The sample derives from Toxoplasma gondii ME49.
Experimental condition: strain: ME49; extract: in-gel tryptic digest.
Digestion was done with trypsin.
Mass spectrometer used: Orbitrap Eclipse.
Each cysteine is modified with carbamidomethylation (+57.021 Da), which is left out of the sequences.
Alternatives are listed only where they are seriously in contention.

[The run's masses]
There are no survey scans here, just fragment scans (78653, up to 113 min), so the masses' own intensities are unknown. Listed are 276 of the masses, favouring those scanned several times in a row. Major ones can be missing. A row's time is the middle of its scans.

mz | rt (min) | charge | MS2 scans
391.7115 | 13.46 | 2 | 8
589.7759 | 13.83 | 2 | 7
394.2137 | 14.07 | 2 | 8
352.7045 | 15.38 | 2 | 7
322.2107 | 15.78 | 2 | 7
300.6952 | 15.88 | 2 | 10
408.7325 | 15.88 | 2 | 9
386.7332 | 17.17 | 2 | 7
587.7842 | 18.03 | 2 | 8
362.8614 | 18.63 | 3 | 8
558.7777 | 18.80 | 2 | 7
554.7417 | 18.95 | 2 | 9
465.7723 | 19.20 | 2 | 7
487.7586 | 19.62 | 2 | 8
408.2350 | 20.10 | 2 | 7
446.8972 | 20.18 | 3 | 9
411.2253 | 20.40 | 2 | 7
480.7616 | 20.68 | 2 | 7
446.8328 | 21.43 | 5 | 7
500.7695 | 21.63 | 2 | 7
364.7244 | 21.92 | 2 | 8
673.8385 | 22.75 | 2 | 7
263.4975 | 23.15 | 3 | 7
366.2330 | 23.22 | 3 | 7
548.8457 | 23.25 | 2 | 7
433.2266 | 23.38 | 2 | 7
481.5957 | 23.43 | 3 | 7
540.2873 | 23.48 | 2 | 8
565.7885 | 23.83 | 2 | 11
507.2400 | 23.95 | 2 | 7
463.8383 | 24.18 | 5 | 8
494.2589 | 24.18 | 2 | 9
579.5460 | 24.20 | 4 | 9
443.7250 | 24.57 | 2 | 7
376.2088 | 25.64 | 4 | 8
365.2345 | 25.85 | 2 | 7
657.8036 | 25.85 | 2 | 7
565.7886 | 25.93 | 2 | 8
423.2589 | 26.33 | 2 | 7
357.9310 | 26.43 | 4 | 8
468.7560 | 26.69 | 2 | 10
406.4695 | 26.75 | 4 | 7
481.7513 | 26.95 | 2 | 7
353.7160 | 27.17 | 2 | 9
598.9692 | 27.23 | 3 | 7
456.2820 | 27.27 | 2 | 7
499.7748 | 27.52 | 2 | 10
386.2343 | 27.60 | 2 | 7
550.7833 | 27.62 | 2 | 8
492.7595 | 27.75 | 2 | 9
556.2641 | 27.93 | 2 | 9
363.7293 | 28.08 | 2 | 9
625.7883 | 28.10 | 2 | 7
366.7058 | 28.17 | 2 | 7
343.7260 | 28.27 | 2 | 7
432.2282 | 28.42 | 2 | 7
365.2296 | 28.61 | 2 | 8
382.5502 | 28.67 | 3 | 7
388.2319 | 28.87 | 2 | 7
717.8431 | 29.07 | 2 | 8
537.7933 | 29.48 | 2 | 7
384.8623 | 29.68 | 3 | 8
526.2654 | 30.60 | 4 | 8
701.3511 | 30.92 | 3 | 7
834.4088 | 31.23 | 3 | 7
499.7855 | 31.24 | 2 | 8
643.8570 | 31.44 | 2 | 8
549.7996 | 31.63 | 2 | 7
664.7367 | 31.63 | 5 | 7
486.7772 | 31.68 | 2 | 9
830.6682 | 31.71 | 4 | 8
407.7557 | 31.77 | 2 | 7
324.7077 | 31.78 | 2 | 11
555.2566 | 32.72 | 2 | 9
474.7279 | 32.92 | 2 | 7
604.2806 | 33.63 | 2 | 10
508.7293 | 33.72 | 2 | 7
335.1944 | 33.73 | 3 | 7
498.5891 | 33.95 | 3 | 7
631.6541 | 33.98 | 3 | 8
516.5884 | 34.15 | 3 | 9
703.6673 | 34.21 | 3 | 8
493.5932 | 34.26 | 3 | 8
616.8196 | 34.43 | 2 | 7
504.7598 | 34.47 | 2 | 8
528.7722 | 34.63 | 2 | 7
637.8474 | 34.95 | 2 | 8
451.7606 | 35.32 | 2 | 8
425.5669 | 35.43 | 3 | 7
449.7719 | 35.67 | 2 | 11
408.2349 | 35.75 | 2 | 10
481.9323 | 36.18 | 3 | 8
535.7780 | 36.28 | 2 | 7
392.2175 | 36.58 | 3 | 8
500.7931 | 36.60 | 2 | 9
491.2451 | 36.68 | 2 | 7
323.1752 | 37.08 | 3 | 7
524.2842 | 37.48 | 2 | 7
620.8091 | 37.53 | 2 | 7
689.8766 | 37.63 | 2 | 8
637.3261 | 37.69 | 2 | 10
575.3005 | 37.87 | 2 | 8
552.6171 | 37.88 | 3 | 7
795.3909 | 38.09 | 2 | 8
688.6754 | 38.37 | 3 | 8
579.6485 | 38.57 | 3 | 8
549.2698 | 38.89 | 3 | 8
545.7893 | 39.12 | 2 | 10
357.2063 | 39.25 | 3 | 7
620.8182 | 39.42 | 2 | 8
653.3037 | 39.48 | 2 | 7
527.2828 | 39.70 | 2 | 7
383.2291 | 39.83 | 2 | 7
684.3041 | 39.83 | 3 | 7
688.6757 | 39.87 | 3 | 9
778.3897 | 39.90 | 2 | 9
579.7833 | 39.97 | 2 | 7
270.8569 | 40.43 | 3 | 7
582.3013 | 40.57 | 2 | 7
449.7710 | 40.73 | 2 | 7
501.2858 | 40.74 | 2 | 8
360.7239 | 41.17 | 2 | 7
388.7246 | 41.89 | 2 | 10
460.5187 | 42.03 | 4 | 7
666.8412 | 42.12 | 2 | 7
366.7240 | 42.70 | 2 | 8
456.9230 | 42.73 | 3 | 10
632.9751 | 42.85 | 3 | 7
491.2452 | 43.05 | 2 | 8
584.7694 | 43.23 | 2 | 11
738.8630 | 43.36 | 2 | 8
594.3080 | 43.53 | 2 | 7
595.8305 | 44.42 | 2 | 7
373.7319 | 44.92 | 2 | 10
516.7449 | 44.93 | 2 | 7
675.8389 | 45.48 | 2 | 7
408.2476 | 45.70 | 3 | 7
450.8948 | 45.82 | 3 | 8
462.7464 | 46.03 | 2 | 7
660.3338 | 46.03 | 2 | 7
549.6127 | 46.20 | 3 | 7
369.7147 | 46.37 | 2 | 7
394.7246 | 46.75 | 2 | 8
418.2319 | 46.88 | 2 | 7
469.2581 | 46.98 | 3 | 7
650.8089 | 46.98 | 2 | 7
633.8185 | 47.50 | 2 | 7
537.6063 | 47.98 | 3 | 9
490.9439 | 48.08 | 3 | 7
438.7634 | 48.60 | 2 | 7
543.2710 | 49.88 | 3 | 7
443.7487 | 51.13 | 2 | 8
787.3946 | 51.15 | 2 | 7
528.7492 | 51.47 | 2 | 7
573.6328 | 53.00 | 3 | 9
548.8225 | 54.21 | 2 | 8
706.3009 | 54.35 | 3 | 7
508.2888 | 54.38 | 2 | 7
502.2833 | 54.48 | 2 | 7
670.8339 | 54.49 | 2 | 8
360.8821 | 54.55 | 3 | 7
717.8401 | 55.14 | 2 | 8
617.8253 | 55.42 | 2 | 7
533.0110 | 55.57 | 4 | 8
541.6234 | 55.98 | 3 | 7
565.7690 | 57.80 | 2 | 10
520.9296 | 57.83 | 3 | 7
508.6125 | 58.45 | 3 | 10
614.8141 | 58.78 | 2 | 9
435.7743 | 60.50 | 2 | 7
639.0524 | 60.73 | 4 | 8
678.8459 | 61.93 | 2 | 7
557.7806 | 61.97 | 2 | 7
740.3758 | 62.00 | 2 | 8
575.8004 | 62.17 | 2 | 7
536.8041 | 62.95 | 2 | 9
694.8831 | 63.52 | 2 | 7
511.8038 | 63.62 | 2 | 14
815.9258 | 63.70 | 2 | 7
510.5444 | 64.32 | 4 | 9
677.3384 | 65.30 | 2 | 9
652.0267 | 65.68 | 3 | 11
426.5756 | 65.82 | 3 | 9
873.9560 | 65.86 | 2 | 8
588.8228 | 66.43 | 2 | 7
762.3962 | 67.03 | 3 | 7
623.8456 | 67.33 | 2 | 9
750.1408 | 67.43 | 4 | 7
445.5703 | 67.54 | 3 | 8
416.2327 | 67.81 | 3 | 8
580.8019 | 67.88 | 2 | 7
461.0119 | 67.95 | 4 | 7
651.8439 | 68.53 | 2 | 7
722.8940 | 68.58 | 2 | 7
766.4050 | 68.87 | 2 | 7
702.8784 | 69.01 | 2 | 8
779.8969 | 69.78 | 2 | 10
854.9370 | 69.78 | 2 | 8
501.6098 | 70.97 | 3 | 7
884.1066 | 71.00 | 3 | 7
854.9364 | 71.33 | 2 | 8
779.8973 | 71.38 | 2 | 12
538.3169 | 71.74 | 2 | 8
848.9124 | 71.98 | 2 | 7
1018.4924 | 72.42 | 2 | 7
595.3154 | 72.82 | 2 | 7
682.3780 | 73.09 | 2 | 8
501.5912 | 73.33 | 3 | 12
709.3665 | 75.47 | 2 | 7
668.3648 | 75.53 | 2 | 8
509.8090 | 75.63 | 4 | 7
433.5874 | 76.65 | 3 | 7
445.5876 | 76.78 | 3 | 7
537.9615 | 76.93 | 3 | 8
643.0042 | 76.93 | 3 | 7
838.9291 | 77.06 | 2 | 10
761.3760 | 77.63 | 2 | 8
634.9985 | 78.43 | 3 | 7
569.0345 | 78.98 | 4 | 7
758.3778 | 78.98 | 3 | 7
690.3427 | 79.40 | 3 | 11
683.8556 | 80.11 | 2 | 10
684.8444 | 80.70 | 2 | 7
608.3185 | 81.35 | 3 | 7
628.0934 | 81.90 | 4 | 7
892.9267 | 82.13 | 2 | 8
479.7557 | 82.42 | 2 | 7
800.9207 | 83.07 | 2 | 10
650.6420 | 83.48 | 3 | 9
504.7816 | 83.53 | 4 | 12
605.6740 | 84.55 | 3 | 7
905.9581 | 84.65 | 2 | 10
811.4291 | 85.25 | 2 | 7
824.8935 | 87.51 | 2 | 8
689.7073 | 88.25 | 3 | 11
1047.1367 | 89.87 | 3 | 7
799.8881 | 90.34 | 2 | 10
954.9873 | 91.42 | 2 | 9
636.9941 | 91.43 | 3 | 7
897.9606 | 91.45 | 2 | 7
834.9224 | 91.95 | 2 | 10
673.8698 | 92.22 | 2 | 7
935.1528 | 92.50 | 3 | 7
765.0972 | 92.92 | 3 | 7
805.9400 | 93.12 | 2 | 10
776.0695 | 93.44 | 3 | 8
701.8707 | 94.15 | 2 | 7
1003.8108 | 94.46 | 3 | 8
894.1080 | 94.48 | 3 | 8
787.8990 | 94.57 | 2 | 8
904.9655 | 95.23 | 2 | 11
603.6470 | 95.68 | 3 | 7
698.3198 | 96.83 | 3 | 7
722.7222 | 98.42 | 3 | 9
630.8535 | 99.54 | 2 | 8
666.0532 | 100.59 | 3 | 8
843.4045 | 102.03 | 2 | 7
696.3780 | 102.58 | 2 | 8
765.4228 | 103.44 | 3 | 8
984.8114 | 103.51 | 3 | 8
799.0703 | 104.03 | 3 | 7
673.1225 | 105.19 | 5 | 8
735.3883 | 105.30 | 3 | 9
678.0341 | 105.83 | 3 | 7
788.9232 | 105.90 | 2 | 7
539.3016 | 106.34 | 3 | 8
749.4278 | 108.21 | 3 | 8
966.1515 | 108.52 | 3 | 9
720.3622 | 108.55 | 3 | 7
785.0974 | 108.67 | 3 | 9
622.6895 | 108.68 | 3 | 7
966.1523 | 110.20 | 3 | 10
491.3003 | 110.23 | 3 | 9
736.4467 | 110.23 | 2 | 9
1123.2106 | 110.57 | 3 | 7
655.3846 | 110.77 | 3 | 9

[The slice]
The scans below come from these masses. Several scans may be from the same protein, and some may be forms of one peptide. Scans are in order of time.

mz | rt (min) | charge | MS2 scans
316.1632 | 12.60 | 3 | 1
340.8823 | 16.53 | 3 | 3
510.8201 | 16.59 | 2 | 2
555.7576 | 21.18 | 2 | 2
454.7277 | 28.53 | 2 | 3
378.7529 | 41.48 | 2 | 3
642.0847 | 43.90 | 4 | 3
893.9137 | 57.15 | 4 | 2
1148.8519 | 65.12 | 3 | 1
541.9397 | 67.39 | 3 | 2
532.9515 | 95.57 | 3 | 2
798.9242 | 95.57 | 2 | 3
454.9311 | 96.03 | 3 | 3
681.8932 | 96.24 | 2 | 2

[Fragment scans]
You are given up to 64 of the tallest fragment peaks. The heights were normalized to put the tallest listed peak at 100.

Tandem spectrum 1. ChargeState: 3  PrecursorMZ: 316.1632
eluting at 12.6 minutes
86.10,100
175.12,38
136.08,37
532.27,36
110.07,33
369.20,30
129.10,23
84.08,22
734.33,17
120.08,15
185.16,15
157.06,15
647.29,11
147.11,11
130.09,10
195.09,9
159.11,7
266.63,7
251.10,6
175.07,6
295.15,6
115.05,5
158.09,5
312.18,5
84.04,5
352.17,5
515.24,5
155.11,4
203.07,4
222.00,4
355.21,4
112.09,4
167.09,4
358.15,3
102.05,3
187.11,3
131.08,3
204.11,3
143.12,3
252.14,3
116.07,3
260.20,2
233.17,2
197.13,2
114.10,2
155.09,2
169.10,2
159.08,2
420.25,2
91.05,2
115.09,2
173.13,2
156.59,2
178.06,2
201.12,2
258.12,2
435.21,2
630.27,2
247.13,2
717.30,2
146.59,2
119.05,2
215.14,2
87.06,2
Peak annotations: imm(L/I) = 86.10, imm(H) = 110.07, imm(R-NH3) = 112.09, imm(Y) = 136.08, y2²⁺ = 156.59, y1-NH3 = 158.09, int(VS-CO) = 159.11, int(GH-CO) = 167.09, int(VS-H2O) = 169.10, int(SD-CO) = 175.07, y1 = 175.12, a2 = 185.16, int(VS) = 187.11, int(GH) = 195.09, int(SD) = 203.07, y4-NH3²⁺ = 258.12, y4²⁺ = 266.63, y2-NH3 = 295.15, y2 = 312.18, y3-NH3 = 352.17, int(YGH) = 358.15, y3 = 369.20, y4-NH3 = 515.24, y4 = 532.27, y5-NH3 = 630.27, y5 = 647.29, y6-NH3 = 717.30, y6 = 734.33
ID: IVSDYGHR
Confidence: 99%
Alternatives: -
Source protein: Dense granule protein GRA12 (TGME49_275860, S8GJ92)

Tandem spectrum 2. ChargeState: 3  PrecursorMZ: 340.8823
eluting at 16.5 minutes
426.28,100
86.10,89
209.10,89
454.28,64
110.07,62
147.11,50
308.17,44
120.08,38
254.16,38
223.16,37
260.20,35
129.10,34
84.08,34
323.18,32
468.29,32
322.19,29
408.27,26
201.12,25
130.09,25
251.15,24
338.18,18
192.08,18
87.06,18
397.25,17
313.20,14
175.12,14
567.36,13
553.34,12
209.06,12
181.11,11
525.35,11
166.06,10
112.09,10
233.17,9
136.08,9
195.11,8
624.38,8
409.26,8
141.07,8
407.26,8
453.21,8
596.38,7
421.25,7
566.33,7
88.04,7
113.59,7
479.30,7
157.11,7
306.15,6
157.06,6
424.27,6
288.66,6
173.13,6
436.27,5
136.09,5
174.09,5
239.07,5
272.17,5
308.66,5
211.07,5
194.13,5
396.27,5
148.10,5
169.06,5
Peak annotations: imm(K-NH3) = 84.08, imm(L/I) = 86.10, imm(H) = 110.07, imm(R-NH3) = 112.09, y1-H2O = 129.10, y1-NH3 = 130.09, y1 = 147.11, b2 = 254.16, y2 = 260.20, int(VAH) = 308.17, a3 = 313.20, int(AHI) = 322.19, b3-H2O = 323.18, y3 = 397.25, int(LVAH) = 421.25, a4 = 426.28, b4-H2O = 436.27, b4 = 454.28, y4 = 468.29, a5 = 525.35, b5 = 553.34, y5 = 567.36, a6 = 596.38, b6 = 624.38
ID: RPSLVAHIK
Confidence: 99%
Alternatives: -
Source protein: Dense granule protein GRA12 (TGME49_275860, S8GJ92)

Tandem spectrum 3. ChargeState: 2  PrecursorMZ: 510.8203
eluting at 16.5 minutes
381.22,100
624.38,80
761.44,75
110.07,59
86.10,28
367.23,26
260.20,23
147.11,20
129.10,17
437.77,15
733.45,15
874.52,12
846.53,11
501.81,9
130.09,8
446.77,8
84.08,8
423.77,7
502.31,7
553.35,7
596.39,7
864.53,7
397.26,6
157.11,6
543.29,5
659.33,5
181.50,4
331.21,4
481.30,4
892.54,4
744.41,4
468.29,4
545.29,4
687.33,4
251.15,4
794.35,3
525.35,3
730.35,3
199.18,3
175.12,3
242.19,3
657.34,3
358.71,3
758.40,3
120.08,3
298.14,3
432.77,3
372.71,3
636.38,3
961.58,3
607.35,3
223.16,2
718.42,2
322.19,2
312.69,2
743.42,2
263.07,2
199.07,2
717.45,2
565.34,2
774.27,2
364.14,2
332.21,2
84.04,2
Same neutral mass as scan 2, in a different charge state and at about the same time. Recurring here: that scan's b5, b6, y1, y2, y3 and y4.
Peak annotations: imm(K-NH3) = 84.08, imm(L/I) = 86.10, imm(H) = 110.07, y1-H2O = 129.10, y1-NH3 = 130.09, y1 = 147.11, int(HI-CO) = 223.16, y2-H2O = 242.19, int(HI) = 251.15, y2 = 260.20, b6²⁺ = 312.69, int(AHI) = 322.19, b7-NH3²⁺ = 372.71, b7²⁺ = 381.22, y3 = 397.26, y8²⁺ = 432.77, b8²⁺ = 437.77, y4 = 468.29, parent-H2O²⁺ = 501.81, parent-NH3²⁺ = 502.31, a5 = 525.35, b5 = 553.35, a6 = 596.39, b6-NH3 = 607.35, b6 = 624.38, a7 = 733.45, b7-NH3 = 744.41, b7 = 761.44, a8 = 846.53, y8 = 864.53, b8 = 874.52
ID: RPSLVAHIK
Confidence: 99%
Alternatives: -
Source protein: Dense granule protein GRA12 (TGME49_275860, S8GJ92)

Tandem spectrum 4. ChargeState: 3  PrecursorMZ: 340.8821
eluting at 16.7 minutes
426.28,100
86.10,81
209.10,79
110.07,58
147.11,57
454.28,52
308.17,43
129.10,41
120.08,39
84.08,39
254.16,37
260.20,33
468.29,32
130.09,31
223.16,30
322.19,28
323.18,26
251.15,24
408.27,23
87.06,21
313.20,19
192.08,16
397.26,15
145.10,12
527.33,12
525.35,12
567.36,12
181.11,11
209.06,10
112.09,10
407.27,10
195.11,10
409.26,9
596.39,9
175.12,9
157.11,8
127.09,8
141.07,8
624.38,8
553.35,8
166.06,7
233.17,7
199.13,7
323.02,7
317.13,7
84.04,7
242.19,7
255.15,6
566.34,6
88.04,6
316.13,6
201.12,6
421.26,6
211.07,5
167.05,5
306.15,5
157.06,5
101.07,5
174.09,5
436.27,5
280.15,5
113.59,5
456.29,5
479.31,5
The same precursor as scan 2 and at about the same time. Recurring here: that scan's b4, b5, b6, y1, y2, y3, y4 and y5.
Peak annotations: imm(K-NH3) = 84.08, imm(L/I) = 86.10, imm(H) = 110.07, imm(R-NH3) = 112.09, y1-H2O = 129.10, y1-NH3 = 130.09, y1 = 147.11, y3²⁺ = 199.13, y2-H2O = 242.19, b2 = 254.16, y2 = 260.20, int(VAH) = 308.17, a3 = 313.20, int(AHI) = 322.19, b3-H2O = 323.18, y3 = 397.26, int(LVAH) = 421.26, a4 = 426.28, b4-H2O = 436.27, b4 = 454.28, y4 = 468.29, a5 = 525.35, b5 = 553.35, y5 = 567.36, a6 = 596.39, b6 = 624.38
ID: RPSLVAHIK
Confidence: 99%
Alternatives: -
Source protein: Dense granule protein GRA12 (TGME49_275860, S8GJ92)

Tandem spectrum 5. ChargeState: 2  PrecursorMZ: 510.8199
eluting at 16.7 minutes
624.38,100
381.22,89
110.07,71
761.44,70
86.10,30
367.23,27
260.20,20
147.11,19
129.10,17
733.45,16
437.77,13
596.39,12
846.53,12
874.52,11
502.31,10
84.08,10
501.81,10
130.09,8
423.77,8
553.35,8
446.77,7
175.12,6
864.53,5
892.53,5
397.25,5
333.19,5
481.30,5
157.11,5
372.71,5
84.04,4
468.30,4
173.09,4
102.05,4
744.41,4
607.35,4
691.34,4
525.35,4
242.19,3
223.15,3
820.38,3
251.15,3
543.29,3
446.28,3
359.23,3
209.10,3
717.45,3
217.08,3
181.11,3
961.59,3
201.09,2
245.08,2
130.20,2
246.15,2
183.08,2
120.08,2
Same neutral mass as scan 2, in a different charge state and at about the same time. Recurring here: scan 2's b5, b6, y1, y2, y3 and y4.
Peak annotations: imm(K-NH3) = 84.08, imm(L/I) = 86.10, imm(H) = 110.07, y1-H2O = 129.10, y1-NH3 = 130.09, y1 = 147.11, int(AH-CO) = 181.11, int(AH) = 209.10, int(HI-CO) = 223.15, y2-H2O = 242.19, int(HI) = 251.15, y2 = 260.20, b7-NH3²⁺ = 372.71, b7²⁺ = 381.22, y3 = 397.25, b8²⁺ = 437.77, y4 = 468.30, parent-H2O²⁺ = 501.81, parent-NH3²⁺ = 502.31, a5 = 525.35, b5 = 553.35, a6 = 596.39, b6-NH3 = 607.35, b6 = 624.38, a7 = 733.45, b7-NH3 = 744.41, b7 = 761.44, y8-H2O = 846.53, y8 = 864.53, b8 = 874.52
ID: RPSLVAHIK
Confidence: 99%
Alternatives: -
Source protein: Dense granule protein GRA12 (TGME49_275860, S8GJ92)

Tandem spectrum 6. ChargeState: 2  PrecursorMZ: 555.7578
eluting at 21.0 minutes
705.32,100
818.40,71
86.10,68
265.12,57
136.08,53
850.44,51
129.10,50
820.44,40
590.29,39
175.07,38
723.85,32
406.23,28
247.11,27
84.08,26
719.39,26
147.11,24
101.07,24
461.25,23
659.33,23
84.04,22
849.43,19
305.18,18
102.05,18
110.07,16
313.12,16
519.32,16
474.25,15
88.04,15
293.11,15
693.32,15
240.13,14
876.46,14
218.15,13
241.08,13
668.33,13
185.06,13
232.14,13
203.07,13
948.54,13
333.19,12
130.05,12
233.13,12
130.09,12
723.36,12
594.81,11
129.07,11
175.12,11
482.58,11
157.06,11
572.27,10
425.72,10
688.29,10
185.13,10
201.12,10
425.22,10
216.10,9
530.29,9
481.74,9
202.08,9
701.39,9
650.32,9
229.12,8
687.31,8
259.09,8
Peak annotations: imm(E-H2O) = 84.04, imm(L/I) = 86.10, imm(D) = 88.04, imm(Q) = 101.07, a1 = 102.05, imm(Y) = 136.08, y1 = 175.12, y2 = 232.14, a2 = 265.12, b2 = 293.11, y3 = 333.19, y4 = 461.25, y5-H2O = 572.27, y5 = 590.29, y6-H2O = 687.31, y6-NH3 = 688.29, y6 = 705.32, y7 = 818.40
ID: EYLDEQTGR
Confidence: 99%
Alternatives: -
Source protein: Uncharacterized protein (TGME49_314480, S8ER74)

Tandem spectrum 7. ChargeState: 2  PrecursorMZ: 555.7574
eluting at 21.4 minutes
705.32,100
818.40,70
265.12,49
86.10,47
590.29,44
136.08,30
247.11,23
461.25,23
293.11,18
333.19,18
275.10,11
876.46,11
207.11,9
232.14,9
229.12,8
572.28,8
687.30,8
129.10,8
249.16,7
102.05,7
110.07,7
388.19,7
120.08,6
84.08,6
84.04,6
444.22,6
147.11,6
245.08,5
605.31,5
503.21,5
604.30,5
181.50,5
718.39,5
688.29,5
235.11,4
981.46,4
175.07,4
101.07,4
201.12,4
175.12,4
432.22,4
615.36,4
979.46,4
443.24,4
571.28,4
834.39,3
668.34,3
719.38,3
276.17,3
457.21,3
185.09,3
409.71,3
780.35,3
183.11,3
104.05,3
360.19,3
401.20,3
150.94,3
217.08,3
Same precursor as scan 6 and at about the same time. Shared peaks include that scan's b2, y1, y2, y3, y4, y5, y6 and y7.
Peak annotations: imm(E-H2O) = 84.04, imm(L/I) = 86.10, imm(Q) = 101.07, a1 = 102.05, imm(Y) = 136.08, y1 = 175.12, int(LD-CO) = 201.12, int(DE-CO) = 217.08, int(LD) = 229.12, y2 = 232.14, int(DE) = 245.08, a2 = 265.12, b2-H2O = 275.10, b2 = 293.11, y3 = 333.19, b3-H2O = 388.19, y7²⁺ = 409.71, y4-H2O = 443.24, y4-NH3 = 444.22, y4 = 461.25, b4-H2O = 503.21, y5-H2O = 572.28, y5 = 590.29, y6-H2O = 687.30, y6-NH3 = 688.29, y6 = 705.32, y7 = 818.40, y8 = 981.46
ID: EYLDEQTGR
Confidence: 99%
Alternatives: -
Source protein: Uncharacterized protein (TGME49_314480, S8ER74)

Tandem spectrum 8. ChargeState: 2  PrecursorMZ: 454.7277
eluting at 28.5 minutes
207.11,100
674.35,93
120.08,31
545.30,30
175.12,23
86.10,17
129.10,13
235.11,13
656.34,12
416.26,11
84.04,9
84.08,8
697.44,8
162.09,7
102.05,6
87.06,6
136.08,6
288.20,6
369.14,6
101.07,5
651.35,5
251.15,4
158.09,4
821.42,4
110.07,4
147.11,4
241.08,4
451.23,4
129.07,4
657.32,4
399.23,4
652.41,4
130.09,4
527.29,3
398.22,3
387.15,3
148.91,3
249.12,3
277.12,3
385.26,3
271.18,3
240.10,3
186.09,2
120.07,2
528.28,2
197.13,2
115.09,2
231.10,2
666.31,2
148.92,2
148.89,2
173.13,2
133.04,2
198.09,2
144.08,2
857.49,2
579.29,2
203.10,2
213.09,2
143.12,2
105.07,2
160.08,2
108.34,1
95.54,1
Peak annotations: imm(E-H2O) = 84.04, imm(L/I) = 86.10, imm(Q) = 101.07, imm(E) = 102.05, imm(F) = 120.08, y1-NH3 = 158.09, y1 = 175.12, a2 = 207.11, b2 = 235.11, int(FE-CO) = 249.12, y2-NH3 = 271.18, int(FE) = 277.12, y2 = 288.20, int(EEQ-H2O) = 369.14, int(EEQ) = 387.15, y3-NH3 = 399.23, y3 = 416.26, y4-H2O = 527.29, y4 = 545.30, y5-H2O = 656.34, y5-NH3 = 657.32, y5 = 674.35, y6 = 821.42
ID: SFEEQLR
Confidence: 99%
Alternatives: -
Source protein: Uncharacterized protein (TGME49_314480, S8ER74)

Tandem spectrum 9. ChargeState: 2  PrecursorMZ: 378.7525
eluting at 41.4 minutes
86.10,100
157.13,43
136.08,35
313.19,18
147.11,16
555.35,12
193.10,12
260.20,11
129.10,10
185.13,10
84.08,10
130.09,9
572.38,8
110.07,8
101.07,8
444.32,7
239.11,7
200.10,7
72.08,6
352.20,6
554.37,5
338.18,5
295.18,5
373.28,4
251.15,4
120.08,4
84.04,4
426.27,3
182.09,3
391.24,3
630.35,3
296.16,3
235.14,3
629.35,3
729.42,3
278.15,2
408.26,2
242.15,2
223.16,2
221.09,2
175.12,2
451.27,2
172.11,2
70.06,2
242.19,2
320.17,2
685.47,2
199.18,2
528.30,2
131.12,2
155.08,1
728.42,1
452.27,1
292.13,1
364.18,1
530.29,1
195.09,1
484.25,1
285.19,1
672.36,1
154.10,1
Peak annotations: imm(Q-NH3) = 84.04, imm(K-NH3) = 84.08, imm(L/I) = 86.10, imm(Q) = 101.07, y1-H2O = 129.10, y1-NH3 = 130.09, y1 = 147.11, a2 = 157.13, int(QA-CO) = 172.11, b2 = 185.13, int(QA) = 200.10, int(LQ) = 242.15, y2-H2O = 242.19, y2 = 260.20, a3 = 285.19, b3-H2O = 295.18, b3-NH3 = 296.16, b3 = 313.19, y3 = 373.28, int(LQAL) = 426.27, y4 = 444.32, y5-NH3 = 555.35, y5 = 572.38, y6 = 685.47
ID: ALQALLK
Confidence: 99%
Alternatives: -
Source protein: Uncharacterized protein (TGME49_314480, S8ER74)

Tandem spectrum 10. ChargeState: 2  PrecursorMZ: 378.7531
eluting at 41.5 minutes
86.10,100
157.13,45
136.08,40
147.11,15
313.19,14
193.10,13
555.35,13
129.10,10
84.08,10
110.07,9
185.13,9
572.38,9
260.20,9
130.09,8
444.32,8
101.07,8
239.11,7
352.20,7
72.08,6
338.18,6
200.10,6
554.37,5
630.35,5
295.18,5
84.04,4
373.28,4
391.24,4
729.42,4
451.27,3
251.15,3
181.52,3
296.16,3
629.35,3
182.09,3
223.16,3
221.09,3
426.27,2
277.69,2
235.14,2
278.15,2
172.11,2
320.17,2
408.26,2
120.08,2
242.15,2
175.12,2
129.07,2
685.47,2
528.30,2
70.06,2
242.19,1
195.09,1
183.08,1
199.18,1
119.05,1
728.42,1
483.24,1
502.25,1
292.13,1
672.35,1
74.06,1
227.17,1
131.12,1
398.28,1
The same precursor as scan 9 and at about the same time. The peaks in common include scan 9's b2, b3, y1, y2, y3, y4, y5 and y6.
Peak annotations: imm(Q-NH3) = 84.04, imm(K-NH3) = 84.08, imm(L/I) = 86.10, imm(Q) = 101.07, y1-H2O = 129.10, y1-NH3 = 130.09, y1 = 147.11, a2 = 157.13, int(QA-CO) = 172.11, b2 = 185.13, int(LL-CO) = 199.18, int(QA) = 200.10, int(LL) = 227.17, int(LQ) = 242.15, y2-H2O = 242.19, y2 = 260.20, b3-H2O = 295.18, b3-NH3 = 296.16, b3 = 313.19, y3 = 373.28, int(LQAL) = 426.27, y4 = 444.32, y5-NH3 = 555.35, y5 = 572.38, y6 = 685.47
ID: ALQALLK
Confidence: 99%
Alternatives: -
Source protein: Uncharacterized protein (TGME49_314480, S8ER74)

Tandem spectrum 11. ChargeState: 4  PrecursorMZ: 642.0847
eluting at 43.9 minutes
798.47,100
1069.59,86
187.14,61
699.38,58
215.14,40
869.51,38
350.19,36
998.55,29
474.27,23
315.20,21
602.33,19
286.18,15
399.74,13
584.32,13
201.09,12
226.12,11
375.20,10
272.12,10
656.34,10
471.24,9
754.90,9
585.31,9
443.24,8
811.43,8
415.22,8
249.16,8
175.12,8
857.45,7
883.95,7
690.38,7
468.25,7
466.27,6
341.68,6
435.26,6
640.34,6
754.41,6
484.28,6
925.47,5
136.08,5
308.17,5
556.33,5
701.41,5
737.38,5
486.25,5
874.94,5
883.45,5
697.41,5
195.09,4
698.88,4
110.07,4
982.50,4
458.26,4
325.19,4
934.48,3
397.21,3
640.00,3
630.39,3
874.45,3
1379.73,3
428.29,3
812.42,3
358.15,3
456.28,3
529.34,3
Peak annotations: imm(H) = 110.07, imm(Y) = 136.08, y1 = 175.12, a2 = 249.16, int(LAT) = 286.18, int(GHL) = 308.17, int(PQV) = 325.19, y6-NH3²⁺ = 341.68, y6²⁺ = 350.19, int(YGH) = 358.15, y3 = 375.20, a4 = 443.24, b4 = 471.24, y4 = 474.27, a5 = 556.33, b5 = 584.32, y5-NH3 = 585.31, y5 = 602.33, b12²⁺ = 690.38, b6 = 697.41, y6 = 699.38, b13²⁺ = 754.41, b13²⁺+i = 754.90, b14²⁺ = 811.43, y8 = 857.45, b16-H2O²⁺ = 874.45, b16-NH3²⁺ = 874.94, b16²⁺ = 883.45, b16²⁺+i = 883.95, b17-NH3²⁺ = 925.47, b18²⁺ = 982.50, b12 = 1379.73
ID: LYGHLLATRPEQQNSGTPQVAER
Confidence: 99%
Alternatives: -
Source protein: Uncharacterized protein (TGME49_314480, S8ER74)

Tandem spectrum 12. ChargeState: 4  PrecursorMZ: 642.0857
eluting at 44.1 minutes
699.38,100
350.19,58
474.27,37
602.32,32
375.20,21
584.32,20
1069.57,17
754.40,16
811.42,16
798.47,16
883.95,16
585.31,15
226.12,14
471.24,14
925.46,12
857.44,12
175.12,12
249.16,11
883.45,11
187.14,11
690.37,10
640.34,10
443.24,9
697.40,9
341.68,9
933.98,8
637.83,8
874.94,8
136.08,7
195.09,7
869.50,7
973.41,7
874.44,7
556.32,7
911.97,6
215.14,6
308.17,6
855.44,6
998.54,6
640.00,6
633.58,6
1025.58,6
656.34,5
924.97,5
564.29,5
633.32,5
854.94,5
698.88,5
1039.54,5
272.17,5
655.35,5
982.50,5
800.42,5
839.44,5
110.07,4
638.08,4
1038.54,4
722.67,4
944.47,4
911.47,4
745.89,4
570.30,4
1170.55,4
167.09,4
The same precursor as scan 11 and at about the same time. The peaks in common include scan 11's b18²⁺, y1, y3, y4, y5, y6, y6²⁺ and y8.
Peak annotations: imm(H) = 110.07, imm(Y) = 136.08, int(GH-CO) = 167.09, y1 = 175.12, int(GH) = 195.09, int(PQ) = 226.12, a2 = 249.16, int(GHL) = 308.17, y6-NH3²⁺ = 341.68, y6²⁺ = 350.19, y3 = 375.20, a4 = 443.24, b4 = 471.24, y4 = 474.27, a5 = 556.32, b15³⁺ = 570.30, b5 = 584.32, y5-NH3 = 585.31, y5 = 602.32, parent-NH3⁴⁺ = 637.83, parent-NH3⁴⁺+i = 638.08, b12²⁺ = 690.37, b6 = 697.40, y6 = 699.38, b13-NH3²⁺ = 745.89, b13²⁺ = 754.40, y7 = 800.42, b14²⁺ = 811.42, y8-H2O = 839.44, b15²⁺ = 854.94, b15²⁺+i = 855.44, y8 = 857.44, b8 = 869.50, b16-H2O²⁺ = 874.44, b16-NH3²⁺ = 874.94, b16²⁺ = 883.45, b16²⁺+i = 883.95, b17-H2O²⁺ = 924.97, b17-NH3²⁺ = 925.46, b17²⁺ = 933.98, y9 = 944.47, b18²⁺ = 982.50, b9 = 1025.58, y19-NH3²⁺ = 1039.54
ID: LYGHLLATRPEQQNSGTPQVAER
Confidence: 99%
Alternatives: -
Source protein: Uncharacterized protein (TGME49_314480, S8ER74)

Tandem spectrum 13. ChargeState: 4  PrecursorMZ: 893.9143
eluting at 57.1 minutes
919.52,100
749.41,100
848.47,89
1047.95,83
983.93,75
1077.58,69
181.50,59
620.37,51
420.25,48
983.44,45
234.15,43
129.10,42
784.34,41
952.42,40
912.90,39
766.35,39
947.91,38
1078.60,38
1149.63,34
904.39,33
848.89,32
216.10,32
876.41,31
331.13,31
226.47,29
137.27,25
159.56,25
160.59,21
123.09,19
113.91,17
Peak annotations: y1-H2O = 129.10, y2 = 234.15, int(SQD) = 331.13, y4 = 420.25, y6 = 620.37, y7 = 749.41, b7 = 766.35, y8 = 848.47, y9 = 919.52, b18²⁺ = 947.91, b9 = 952.42, b19²⁺ = 983.44, b19²⁺+i = 983.93, b20²⁺ = 1047.95, y11 = 1077.58
ID: KTGTAFCGEKGEEGNEQAAESQDASAAVESLSVSK
Confidence: 90%
Alternatives: -
Source protein: Uncharacterized protein (TGME49_314480, S8ER74)

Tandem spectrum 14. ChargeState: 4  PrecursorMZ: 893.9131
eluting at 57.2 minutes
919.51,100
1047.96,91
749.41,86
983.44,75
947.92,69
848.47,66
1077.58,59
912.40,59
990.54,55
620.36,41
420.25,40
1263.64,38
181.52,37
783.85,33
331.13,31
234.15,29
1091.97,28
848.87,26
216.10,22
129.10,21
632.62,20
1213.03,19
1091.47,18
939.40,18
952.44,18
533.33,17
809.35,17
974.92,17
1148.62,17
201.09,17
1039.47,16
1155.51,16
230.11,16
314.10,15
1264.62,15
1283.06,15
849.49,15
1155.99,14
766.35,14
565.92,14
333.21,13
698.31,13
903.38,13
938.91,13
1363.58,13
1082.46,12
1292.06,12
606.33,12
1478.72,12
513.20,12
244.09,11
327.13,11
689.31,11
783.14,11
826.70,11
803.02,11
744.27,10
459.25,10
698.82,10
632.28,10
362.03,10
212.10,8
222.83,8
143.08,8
Same precursor as scan 13 and at about the same time. The peaks in common include that scan's b20²⁺, y2, y4, y6, y7, y8, y9 and y11.
Peak annotations: y1-H2O = 129.10, int(AA) = 143.08, int(AE) = 201.09, int(GTA-H2O) = 212.10, int(SQ) = 216.10, int(GTA) = 230.11, y2 = 234.15, int(NE) = 244.09, int(SQD) = 331.13, y3 = 333.21, y4 = 420.25, b5 = 459.25, y5 = 533.33, b16³⁺ = 565.92, b6 = 606.33, y6 = 620.36, b18³⁺ = 632.28, b18³⁺+i = 632.62, b13-H2O²⁺ = 689.31, b13²⁺ = 698.31, y7 = 749.41, b7 = 766.35, b15²⁺ = 783.85, y8 = 848.47, b17-H2O²⁺ = 903.38, b17²⁺ = 912.40, y9 = 919.51, b18-H2O²⁺ = 938.91, b18-NH3²⁺ = 939.40, b18²⁺ = 947.92, b19-NH3²⁺ = 974.92, b19²⁺ = 983.44, y10 = 990.54, b20²⁺ = 1047.96, y11 = 1077.58, b21-H2O²⁺ = 1082.46, b21²⁺ = 1091.47, b21²⁺+i = 1091.97, y12 = 1148.62, b22²⁺ = 1155.51, b23²⁺ = 1213.03, y13 = 1263.64, b25-H2O²⁺ = 1283.06, b25²⁺ = 1292.06, y15 = 1478.72
ID: KTGTAFCGEKGEEGNEQAAESQDASAAVESLSVSK
Confidence: 99%
Alternatives: -
Source protein: Uncharacterized protein (TGME49_314480, S8ER74)

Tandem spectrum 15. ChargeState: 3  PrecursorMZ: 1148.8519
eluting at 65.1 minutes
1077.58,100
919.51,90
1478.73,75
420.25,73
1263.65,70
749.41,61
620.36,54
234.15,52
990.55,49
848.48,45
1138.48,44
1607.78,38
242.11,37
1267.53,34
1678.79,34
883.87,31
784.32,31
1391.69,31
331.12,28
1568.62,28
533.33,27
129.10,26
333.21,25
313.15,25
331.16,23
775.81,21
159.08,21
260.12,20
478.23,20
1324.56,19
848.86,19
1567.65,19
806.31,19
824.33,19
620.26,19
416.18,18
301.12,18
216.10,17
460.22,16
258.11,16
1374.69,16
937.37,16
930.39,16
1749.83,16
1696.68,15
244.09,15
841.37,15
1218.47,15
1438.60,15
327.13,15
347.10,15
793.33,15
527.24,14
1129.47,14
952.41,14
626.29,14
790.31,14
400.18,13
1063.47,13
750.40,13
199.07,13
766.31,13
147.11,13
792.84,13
Against scan 14, this peptide measures about 128.09 Da lighter. Recurring here: scan 14's y6, y7, y8, y9, y10, y11, y13 and y15. Moved by the same mass, divided by the ion's charge: scan 14's b5 to 331.16 (b4 here), b6 to 478.23 (b5 here), b18²⁺ to 883.87 (b17²⁺ here).
Peak annotations: y1-H2O = 129.10, y1 = 147.11, b2 = 159.08, int(SQ) = 216.10, y2 = 234.15, b3-H2O = 242.11, int(NE) = 244.09, int(EQ) = 258.11, b3 = 260.12, int(EGN) = 301.12, b4-H2O = 313.15, int(SQD) = 331.12, b4 = 331.16, y3 = 333.21, int(CGE) = 347.10, int(EQAA) = 400.18, int(AESQ) = 416.18, y4 = 420.25, b5-H2O = 460.22, b5 = 478.23, y5 = 533.33, b6-H2O = 620.26, y6 = 620.36, y7 = 749.41, b15-NH3²⁺ = 775.81, b15²⁺ = 784.32, b8-H2O = 806.31, b8 = 824.33, y8 = 848.48, b17²⁺ = 883.87, y9 = 919.51, b9 = 952.41, y10 = 990.55, y11 = 1077.58, b11 = 1138.48, y13 = 1263.65, b12 = 1267.53, b13 = 1324.56, y14-NH3 = 1374.69, y14 = 1391.69, b14 = 1438.60, y15 = 1478.73, b15 = 1567.65, y16 = 1607.78, y18 = 1749.83
ID: TGTAFCGEKGEEGNEQAAESQDASAAVESLSVSK
Confidence: 99%
Alternatives: -
Source protein: Uncharacterized protein (TGME49_314480, S8ER74)

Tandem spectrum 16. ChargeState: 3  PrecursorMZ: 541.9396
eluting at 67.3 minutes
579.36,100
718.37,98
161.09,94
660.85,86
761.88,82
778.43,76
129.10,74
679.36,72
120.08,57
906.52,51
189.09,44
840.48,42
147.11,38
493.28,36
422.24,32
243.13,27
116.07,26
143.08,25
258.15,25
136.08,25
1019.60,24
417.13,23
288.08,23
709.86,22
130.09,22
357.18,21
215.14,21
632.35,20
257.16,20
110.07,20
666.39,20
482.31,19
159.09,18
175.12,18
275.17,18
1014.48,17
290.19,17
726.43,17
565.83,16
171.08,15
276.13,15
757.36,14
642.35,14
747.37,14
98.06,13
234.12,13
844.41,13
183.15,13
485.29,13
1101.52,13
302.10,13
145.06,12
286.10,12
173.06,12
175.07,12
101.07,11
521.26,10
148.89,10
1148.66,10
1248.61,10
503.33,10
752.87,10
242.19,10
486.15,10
Peak annotations: imm(Q) = 101.07, imm(F) = 120.08, y1-H2O = 129.10, y1-NH3 = 130.09, int(DG-CO) = 145.06, y1 = 147.11, imm(W) = 159.09, a2 = 161.09, b2-H2O = 171.08, int(DG) = 173.06, b2 = 189.09, int(EL-CO) = 215.14, int(LK) = 242.19, int(EL) = 243.13, y2-H2O = 257.16, y2-NH3 = 258.15, y2 = 275.17, int(FQ) = 276.13, b3-H2O = 286.10, int(DGD) = 288.08, int(GDE) = 302.10, int(DGDE) = 417.13, y3 = 422.24, int(KVWA) = 485.29, y4 = 493.28, y9-H2O²⁺ = 565.83, y10²⁺ = 632.35, y11²⁺ = 660.85, y5 = 679.36, y12-NH3²⁺ = 709.86, y12²⁺ = 718.37, y13-H2O²⁺ = 752.87, y13²⁺ = 761.88, y6 = 778.43, y7 = 906.52, y8 = 1019.60, y9 = 1148.66
ID: TSDGDELKVWAFQK
Confidence: 99%
Alternatives: -
Source protein: Uncharacterized protein (TGME49_314480, S8ER74)

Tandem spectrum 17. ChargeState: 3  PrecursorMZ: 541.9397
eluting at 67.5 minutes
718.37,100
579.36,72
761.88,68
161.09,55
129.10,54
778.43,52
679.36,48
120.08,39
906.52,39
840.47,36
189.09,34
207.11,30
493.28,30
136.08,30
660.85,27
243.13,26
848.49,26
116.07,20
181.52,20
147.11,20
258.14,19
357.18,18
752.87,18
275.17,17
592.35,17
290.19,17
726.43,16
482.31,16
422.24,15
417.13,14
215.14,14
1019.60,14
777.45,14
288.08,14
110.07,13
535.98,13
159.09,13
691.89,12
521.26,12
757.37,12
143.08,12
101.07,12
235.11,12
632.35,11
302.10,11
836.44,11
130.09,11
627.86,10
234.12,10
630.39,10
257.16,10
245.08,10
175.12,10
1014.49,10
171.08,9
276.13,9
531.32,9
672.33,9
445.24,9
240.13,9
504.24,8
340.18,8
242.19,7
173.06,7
The same precursor as scan 16 and at about the same time. Recurring here: that scan's y4, y5, y6, y7, y8, y11²⁺, y12²⁺ and y13²⁺.
Peak annotations: imm(Q) = 101.07, imm(F) = 120.08, y1-H2O = 129.10, y1-NH3 = 130.09, y1 = 147.11, imm(W) = 159.09, a2 = 161.09, b2-H2O = 171.08, int(DG) = 173.06, b2 = 189.09, int(EL-CO) = 215.14, int(LK) = 242.19, int(EL) = 243.13, int(DE) = 245.08, y2-H2O = 257.16, y2-NH3 = 258.14, y2 = 275.17, int(FQ) = 276.13, int(DGD) = 288.08, int(GDE) = 302.10, y5²⁺ = 340.18, int(DGDE) = 417.13, y3 = 422.24, y4 = 493.28, y11²⁺ = 660.85, y5 = 679.36, y12²⁺ = 718.37, y13-H2O²⁺ = 752.87, y13²⁺ = 761.88, y6 = 778.43, y7 = 906.52, y8 = 1019.60
ID: TSDGDELKVWAFQK
Confidence: 99%
Alternatives: -
Source protein: Uncharacterized protein (TGME49_314480, S8ER74)
Further peaks fit a co-eluting peptide: AYAFVGIVDK [z=2] - b2 = 235.11, y5 = 531.32, y6 = 630.39, y7 = 777.45, y8 = 848.49

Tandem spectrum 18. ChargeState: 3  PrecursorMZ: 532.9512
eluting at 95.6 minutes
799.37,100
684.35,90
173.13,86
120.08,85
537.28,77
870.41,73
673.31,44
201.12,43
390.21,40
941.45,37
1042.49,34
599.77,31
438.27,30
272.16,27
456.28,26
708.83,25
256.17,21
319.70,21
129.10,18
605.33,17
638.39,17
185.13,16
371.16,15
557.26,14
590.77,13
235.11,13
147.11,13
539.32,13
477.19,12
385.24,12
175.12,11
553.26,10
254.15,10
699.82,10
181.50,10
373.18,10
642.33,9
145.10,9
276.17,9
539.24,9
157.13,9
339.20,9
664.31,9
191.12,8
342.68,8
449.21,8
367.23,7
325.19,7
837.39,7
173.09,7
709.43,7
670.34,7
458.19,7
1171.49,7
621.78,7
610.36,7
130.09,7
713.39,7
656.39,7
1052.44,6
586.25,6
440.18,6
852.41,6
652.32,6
Peak annotations: imm(F) = 120.08, int(TA-CO) = 145.10, int(AL-CO) = 157.13, int(TA) = 173.09, a2 = 173.13, y1 = 175.12, int(AL) = 185.13, b2 = 201.12, b3-H2O = 254.15, int(ALA) = 256.17, b3 = 272.16, y2 = 276.17, y5²⁺ = 342.68, b4-H2O = 367.23, y3-NH3 = 373.18, b4 = 385.24, y3 = 390.21, b5-H2O = 438.27, b5 = 456.28, y4 = 537.28, b7-H2O = 638.39, b7 = 656.39, y5 = 684.35, y6 = 799.37, y7 = 870.41, y8 = 941.45, y9 = 1042.49
ID: TVALAVTAADFFNTR
Confidence: 99%
Alternatives: -
Source protein: Dense granule protein GRA12 (TGME49_275860, S8GJ92)

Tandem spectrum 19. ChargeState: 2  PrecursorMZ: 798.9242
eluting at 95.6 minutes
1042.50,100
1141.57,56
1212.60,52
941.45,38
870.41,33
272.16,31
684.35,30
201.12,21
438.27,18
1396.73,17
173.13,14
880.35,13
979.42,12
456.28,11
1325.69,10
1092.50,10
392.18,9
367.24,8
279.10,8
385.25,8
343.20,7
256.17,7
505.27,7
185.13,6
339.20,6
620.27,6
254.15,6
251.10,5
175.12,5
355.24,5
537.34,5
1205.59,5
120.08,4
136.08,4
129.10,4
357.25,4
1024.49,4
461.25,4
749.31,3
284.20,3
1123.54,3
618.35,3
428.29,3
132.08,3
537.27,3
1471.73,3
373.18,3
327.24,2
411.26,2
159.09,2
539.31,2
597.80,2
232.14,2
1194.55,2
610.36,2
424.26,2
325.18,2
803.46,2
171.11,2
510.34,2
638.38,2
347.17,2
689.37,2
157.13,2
The same neutral mass as scan 18, at another charge and at about the same time. Shared peaks include that scan's b3, b4, b5, y1, y5, y7, y8 and y9.
Peak annotations: imm(F) = 120.08, int(AL-CO) = 157.13, int(VA) = 171.11, a2 = 173.13, y1 = 175.12, int(AL) = 185.13, b2 = 201.12, b3-H2O = 254.15, int(ALA) = 256.17, b3 = 272.16, int(VAL) = 284.20, int(AVTA) = 343.20, int(VALA) = 355.24, a4 = 357.25, b4-H2O = 367.24, y3-NH3 = 373.18, b4 = 385.25, a5 = 428.29, b5-H2O = 438.27, b5 = 456.28, b6-H2O = 537.34, y11-H2O²⁺ = 597.80, b7-H2O = 638.38, y5 = 684.35, y7 = 870.41, y8 = 941.45, y9-H2O = 1024.49, y9 = 1042.50, y10 = 1141.57, y11 = 1212.60, y12 = 1325.69, y13 = 1396.73
ID: TVALAVTAADFFNTR
Confidence: 99%
Alternatives: -
Source protein: Dense granule protein GRA12 (TGME49_275860, S8GJ92)

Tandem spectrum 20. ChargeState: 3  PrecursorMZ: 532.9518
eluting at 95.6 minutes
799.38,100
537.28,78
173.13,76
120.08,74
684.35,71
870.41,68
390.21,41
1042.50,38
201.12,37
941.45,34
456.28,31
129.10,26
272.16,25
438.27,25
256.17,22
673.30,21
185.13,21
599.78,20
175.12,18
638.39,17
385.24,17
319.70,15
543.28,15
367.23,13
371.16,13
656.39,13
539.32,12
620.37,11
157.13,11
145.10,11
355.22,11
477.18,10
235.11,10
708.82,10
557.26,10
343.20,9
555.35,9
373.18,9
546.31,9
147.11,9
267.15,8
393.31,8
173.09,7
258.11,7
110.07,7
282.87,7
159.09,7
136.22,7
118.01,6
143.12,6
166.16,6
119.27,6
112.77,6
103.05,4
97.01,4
Same neutral mass as scan 19, at another charge and at about the same time. The peaks in common include that scan's b3, b4, b5, y1, y5, y7, y8 and y9.
Peak annotations: imm(F) = 120.08, int(TA-CO) = 145.10, int(AL-CO) = 157.13, int(TA) = 173.09, a2 = 173.13, y1 = 175.12, int(AL) = 185.13, b2 = 201.12, int(ALA) = 256.17, int(AAD) = 258.11, b3 = 272.16, b4-H2O = 367.23, y3-NH3 = 373.18, b4 = 385.24, y3 = 390.21, b5-H2O = 438.27, b5 = 456.28, y4 = 537.28, b6 = 555.35, b7-H2O = 638.39, b7 = 656.39, y5 = 684.35, y6 = 799.38, y7 = 870.41, y8 = 941.45, y9 = 1042.50
ID: TVALAVTAADFFNTR
Confidence: 99%
Alternatives: -
Source protein: Dense granule protein GRA12 (TGME49_275860, S8GJ92)

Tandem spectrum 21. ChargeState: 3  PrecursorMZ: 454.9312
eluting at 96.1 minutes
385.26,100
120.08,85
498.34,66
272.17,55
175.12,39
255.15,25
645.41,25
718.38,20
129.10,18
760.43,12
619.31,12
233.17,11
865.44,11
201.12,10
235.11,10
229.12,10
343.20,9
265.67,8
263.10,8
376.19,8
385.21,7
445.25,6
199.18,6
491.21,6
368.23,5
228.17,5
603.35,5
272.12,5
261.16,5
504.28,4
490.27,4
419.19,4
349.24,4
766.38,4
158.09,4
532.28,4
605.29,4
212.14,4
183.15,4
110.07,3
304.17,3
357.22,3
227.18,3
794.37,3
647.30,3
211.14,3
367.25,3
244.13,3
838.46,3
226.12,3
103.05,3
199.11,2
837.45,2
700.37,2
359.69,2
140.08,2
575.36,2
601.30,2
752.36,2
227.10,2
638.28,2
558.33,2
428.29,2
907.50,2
Peak annotations: imm(F) = 120.08, y1-NH3 = 158.09, y1 = 175.12, int(IL-CO) = 199.18, int(DL-CO) = 201.12, b2-NH3 = 211.14, int(IL) = 227.18, b2 = 228.17, int(DL) = 229.12, int(LF-CO) = 233.17, int(FD-CO) = 235.11, int(KD) = 244.13, y2-NH3 = 255.15, int(LF) = 261.16, int(FD) = 263.10, y2 = 272.17, b3 = 343.20, int(KDL) = 357.22, b6²⁺ = 359.69, y3-H2O = 367.25, y3-NH3 = 368.23, int(DLF) = 376.19, y3 = 385.26, y7-H2O²⁺ = 445.25, int(DLFD) = 491.21, y4 = 498.34, int(KDLF) = 504.28, a5 = 575.36, b5 = 603.35, y5 = 645.41, b6-H2O = 700.37, b6 = 718.38, y6 = 760.43, a7 = 837.45, a7+i = 838.46, b7 = 865.44, y7 = 907.50
ID: VKDLFDFILPR
Confidence: 98%
Alternatives: -
Source protein: Uncharacterized protein (TGME49_314480, S8ER74)

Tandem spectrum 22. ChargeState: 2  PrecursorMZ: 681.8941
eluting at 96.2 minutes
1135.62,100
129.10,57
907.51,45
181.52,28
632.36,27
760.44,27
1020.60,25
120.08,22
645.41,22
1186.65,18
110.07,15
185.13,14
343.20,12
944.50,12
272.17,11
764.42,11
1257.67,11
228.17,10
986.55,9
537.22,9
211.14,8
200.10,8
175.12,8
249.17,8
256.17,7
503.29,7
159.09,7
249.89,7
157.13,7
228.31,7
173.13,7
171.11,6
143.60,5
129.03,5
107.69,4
The same neutral mass as scan 21, at another charge and at about the same time. Shared peaks include that scan's b2, b3, y1, y2, y5, y6 and y7.
Peak annotations: imm(F) = 120.08, y1 = 175.12, b2-NH3 = 211.14, b2 = 228.17, y2 = 272.17, b3 = 343.20, y10²⁺ = 632.36, y5 = 645.41, y6 = 760.44, y7 = 907.51, y8 = 1020.60, y9 = 1135.62
ID: VKDLFDFILPR
Confidence: 99%
Alternatives: -
Source protein: Uncharacterized protein (TGME49_314480, S8ER74)

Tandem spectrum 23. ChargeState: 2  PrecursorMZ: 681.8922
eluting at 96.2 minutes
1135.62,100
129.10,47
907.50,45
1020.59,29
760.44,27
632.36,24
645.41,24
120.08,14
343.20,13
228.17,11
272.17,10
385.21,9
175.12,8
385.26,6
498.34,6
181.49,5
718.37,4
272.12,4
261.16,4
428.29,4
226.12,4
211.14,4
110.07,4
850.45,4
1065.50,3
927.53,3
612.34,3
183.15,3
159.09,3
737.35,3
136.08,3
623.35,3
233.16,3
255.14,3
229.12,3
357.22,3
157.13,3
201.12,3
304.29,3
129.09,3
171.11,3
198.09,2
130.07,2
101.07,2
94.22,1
The same neutral mass as scan 21, at another charge and at about the same time. The peaks in common include scan 21's b6, y1, y2, y3, y4, y5, y6 and y7.
Peak annotations: imm(F) = 120.08, y1 = 175.12, int(DL-CO) = 201.12, b2-NH3 = 211.14, b2 = 228.17, int(DL) = 229.12, int(LF-CO) = 233.16, y2-NH3 = 255.14, int(LF) = 261.16, y2 = 272.17, b3 = 343.20, y3 = 385.26, y4 = 498.34, y10-H2O²⁺ = 623.35, y10²⁺ = 632.36, y5 = 645.41, b6 = 718.37, y6 = 760.44, y7 = 907.50, y8 = 1020.59, y9 = 1135.62
ID: VKDLFDFILPR
Confidence: 99%
Alternatives: -
Source protein: Uncharacterized protein (TGME49_314480, S8ER74)

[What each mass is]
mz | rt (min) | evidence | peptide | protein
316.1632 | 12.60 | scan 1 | IVSDYGHR | Dense granule protein GRA12 (S8GJ92)
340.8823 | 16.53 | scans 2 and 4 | RPSLVAHIK | Dense granule protein GRA12 (S8GJ92)
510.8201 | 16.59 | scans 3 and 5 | RPSLVAHIK | Dense granule protein GRA12 (S8GJ92)
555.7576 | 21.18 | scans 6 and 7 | EYLDEQTGR | Uncharacterized protein (S8ER74)
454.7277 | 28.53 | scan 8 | SFEEQLR | Uncharacterized protein (S8ER74)
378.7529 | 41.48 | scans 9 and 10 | ALQALLK | Uncharacterized protein (S8ER74)
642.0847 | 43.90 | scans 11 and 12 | LYGHLLATRPEQQNSGTPQVAER | Uncharacterized protein (S8ER74)
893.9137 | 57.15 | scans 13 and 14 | KTGTAFCGEKGEEGNEQAAESQDASAAVESLSVSK | Uncharacterized protein (S8ER74)
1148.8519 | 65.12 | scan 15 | TGTAFCGEKGEEGNEQAAESQDASAAVESLSVSK | Uncharacterized protein (S8ER74)
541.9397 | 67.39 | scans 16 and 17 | TSDGDELKVWAFQK | Uncharacterized protein (S8ER74)
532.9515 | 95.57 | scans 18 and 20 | TVALAVTAADFFNTR | Dense granule protein GRA12 (S8GJ92)
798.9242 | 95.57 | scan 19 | TVALAVTAADFFNTR | Dense granule protein GRA12 (S8GJ92)
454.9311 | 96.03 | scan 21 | VKDLFDFILPR | Uncharacterized protein (S8ER74)
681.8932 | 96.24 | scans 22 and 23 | VKDLFDFILPR | Uncharacterized protein (S8ER74)

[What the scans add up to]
- Scans 1, 2, 3, 4, 5, 18, 19 and 20: 3 peptides of Dense granule protein GRA12 (TGME49_275860, S8GJ92). These scans cover residues 306-313 and 326-349 of its 383 residues.
- Scans 6, 7, 8, 9, 10, 11, 12, 13, 14, 15, 16, 17, 21, 22 and 23: 8 peptides of Uncharacterized protein (TGME49_314480, S8ER74). These scans cover residues 95-108, 153-168, 188-222, 248-281 and 294-300 of its 830 residues.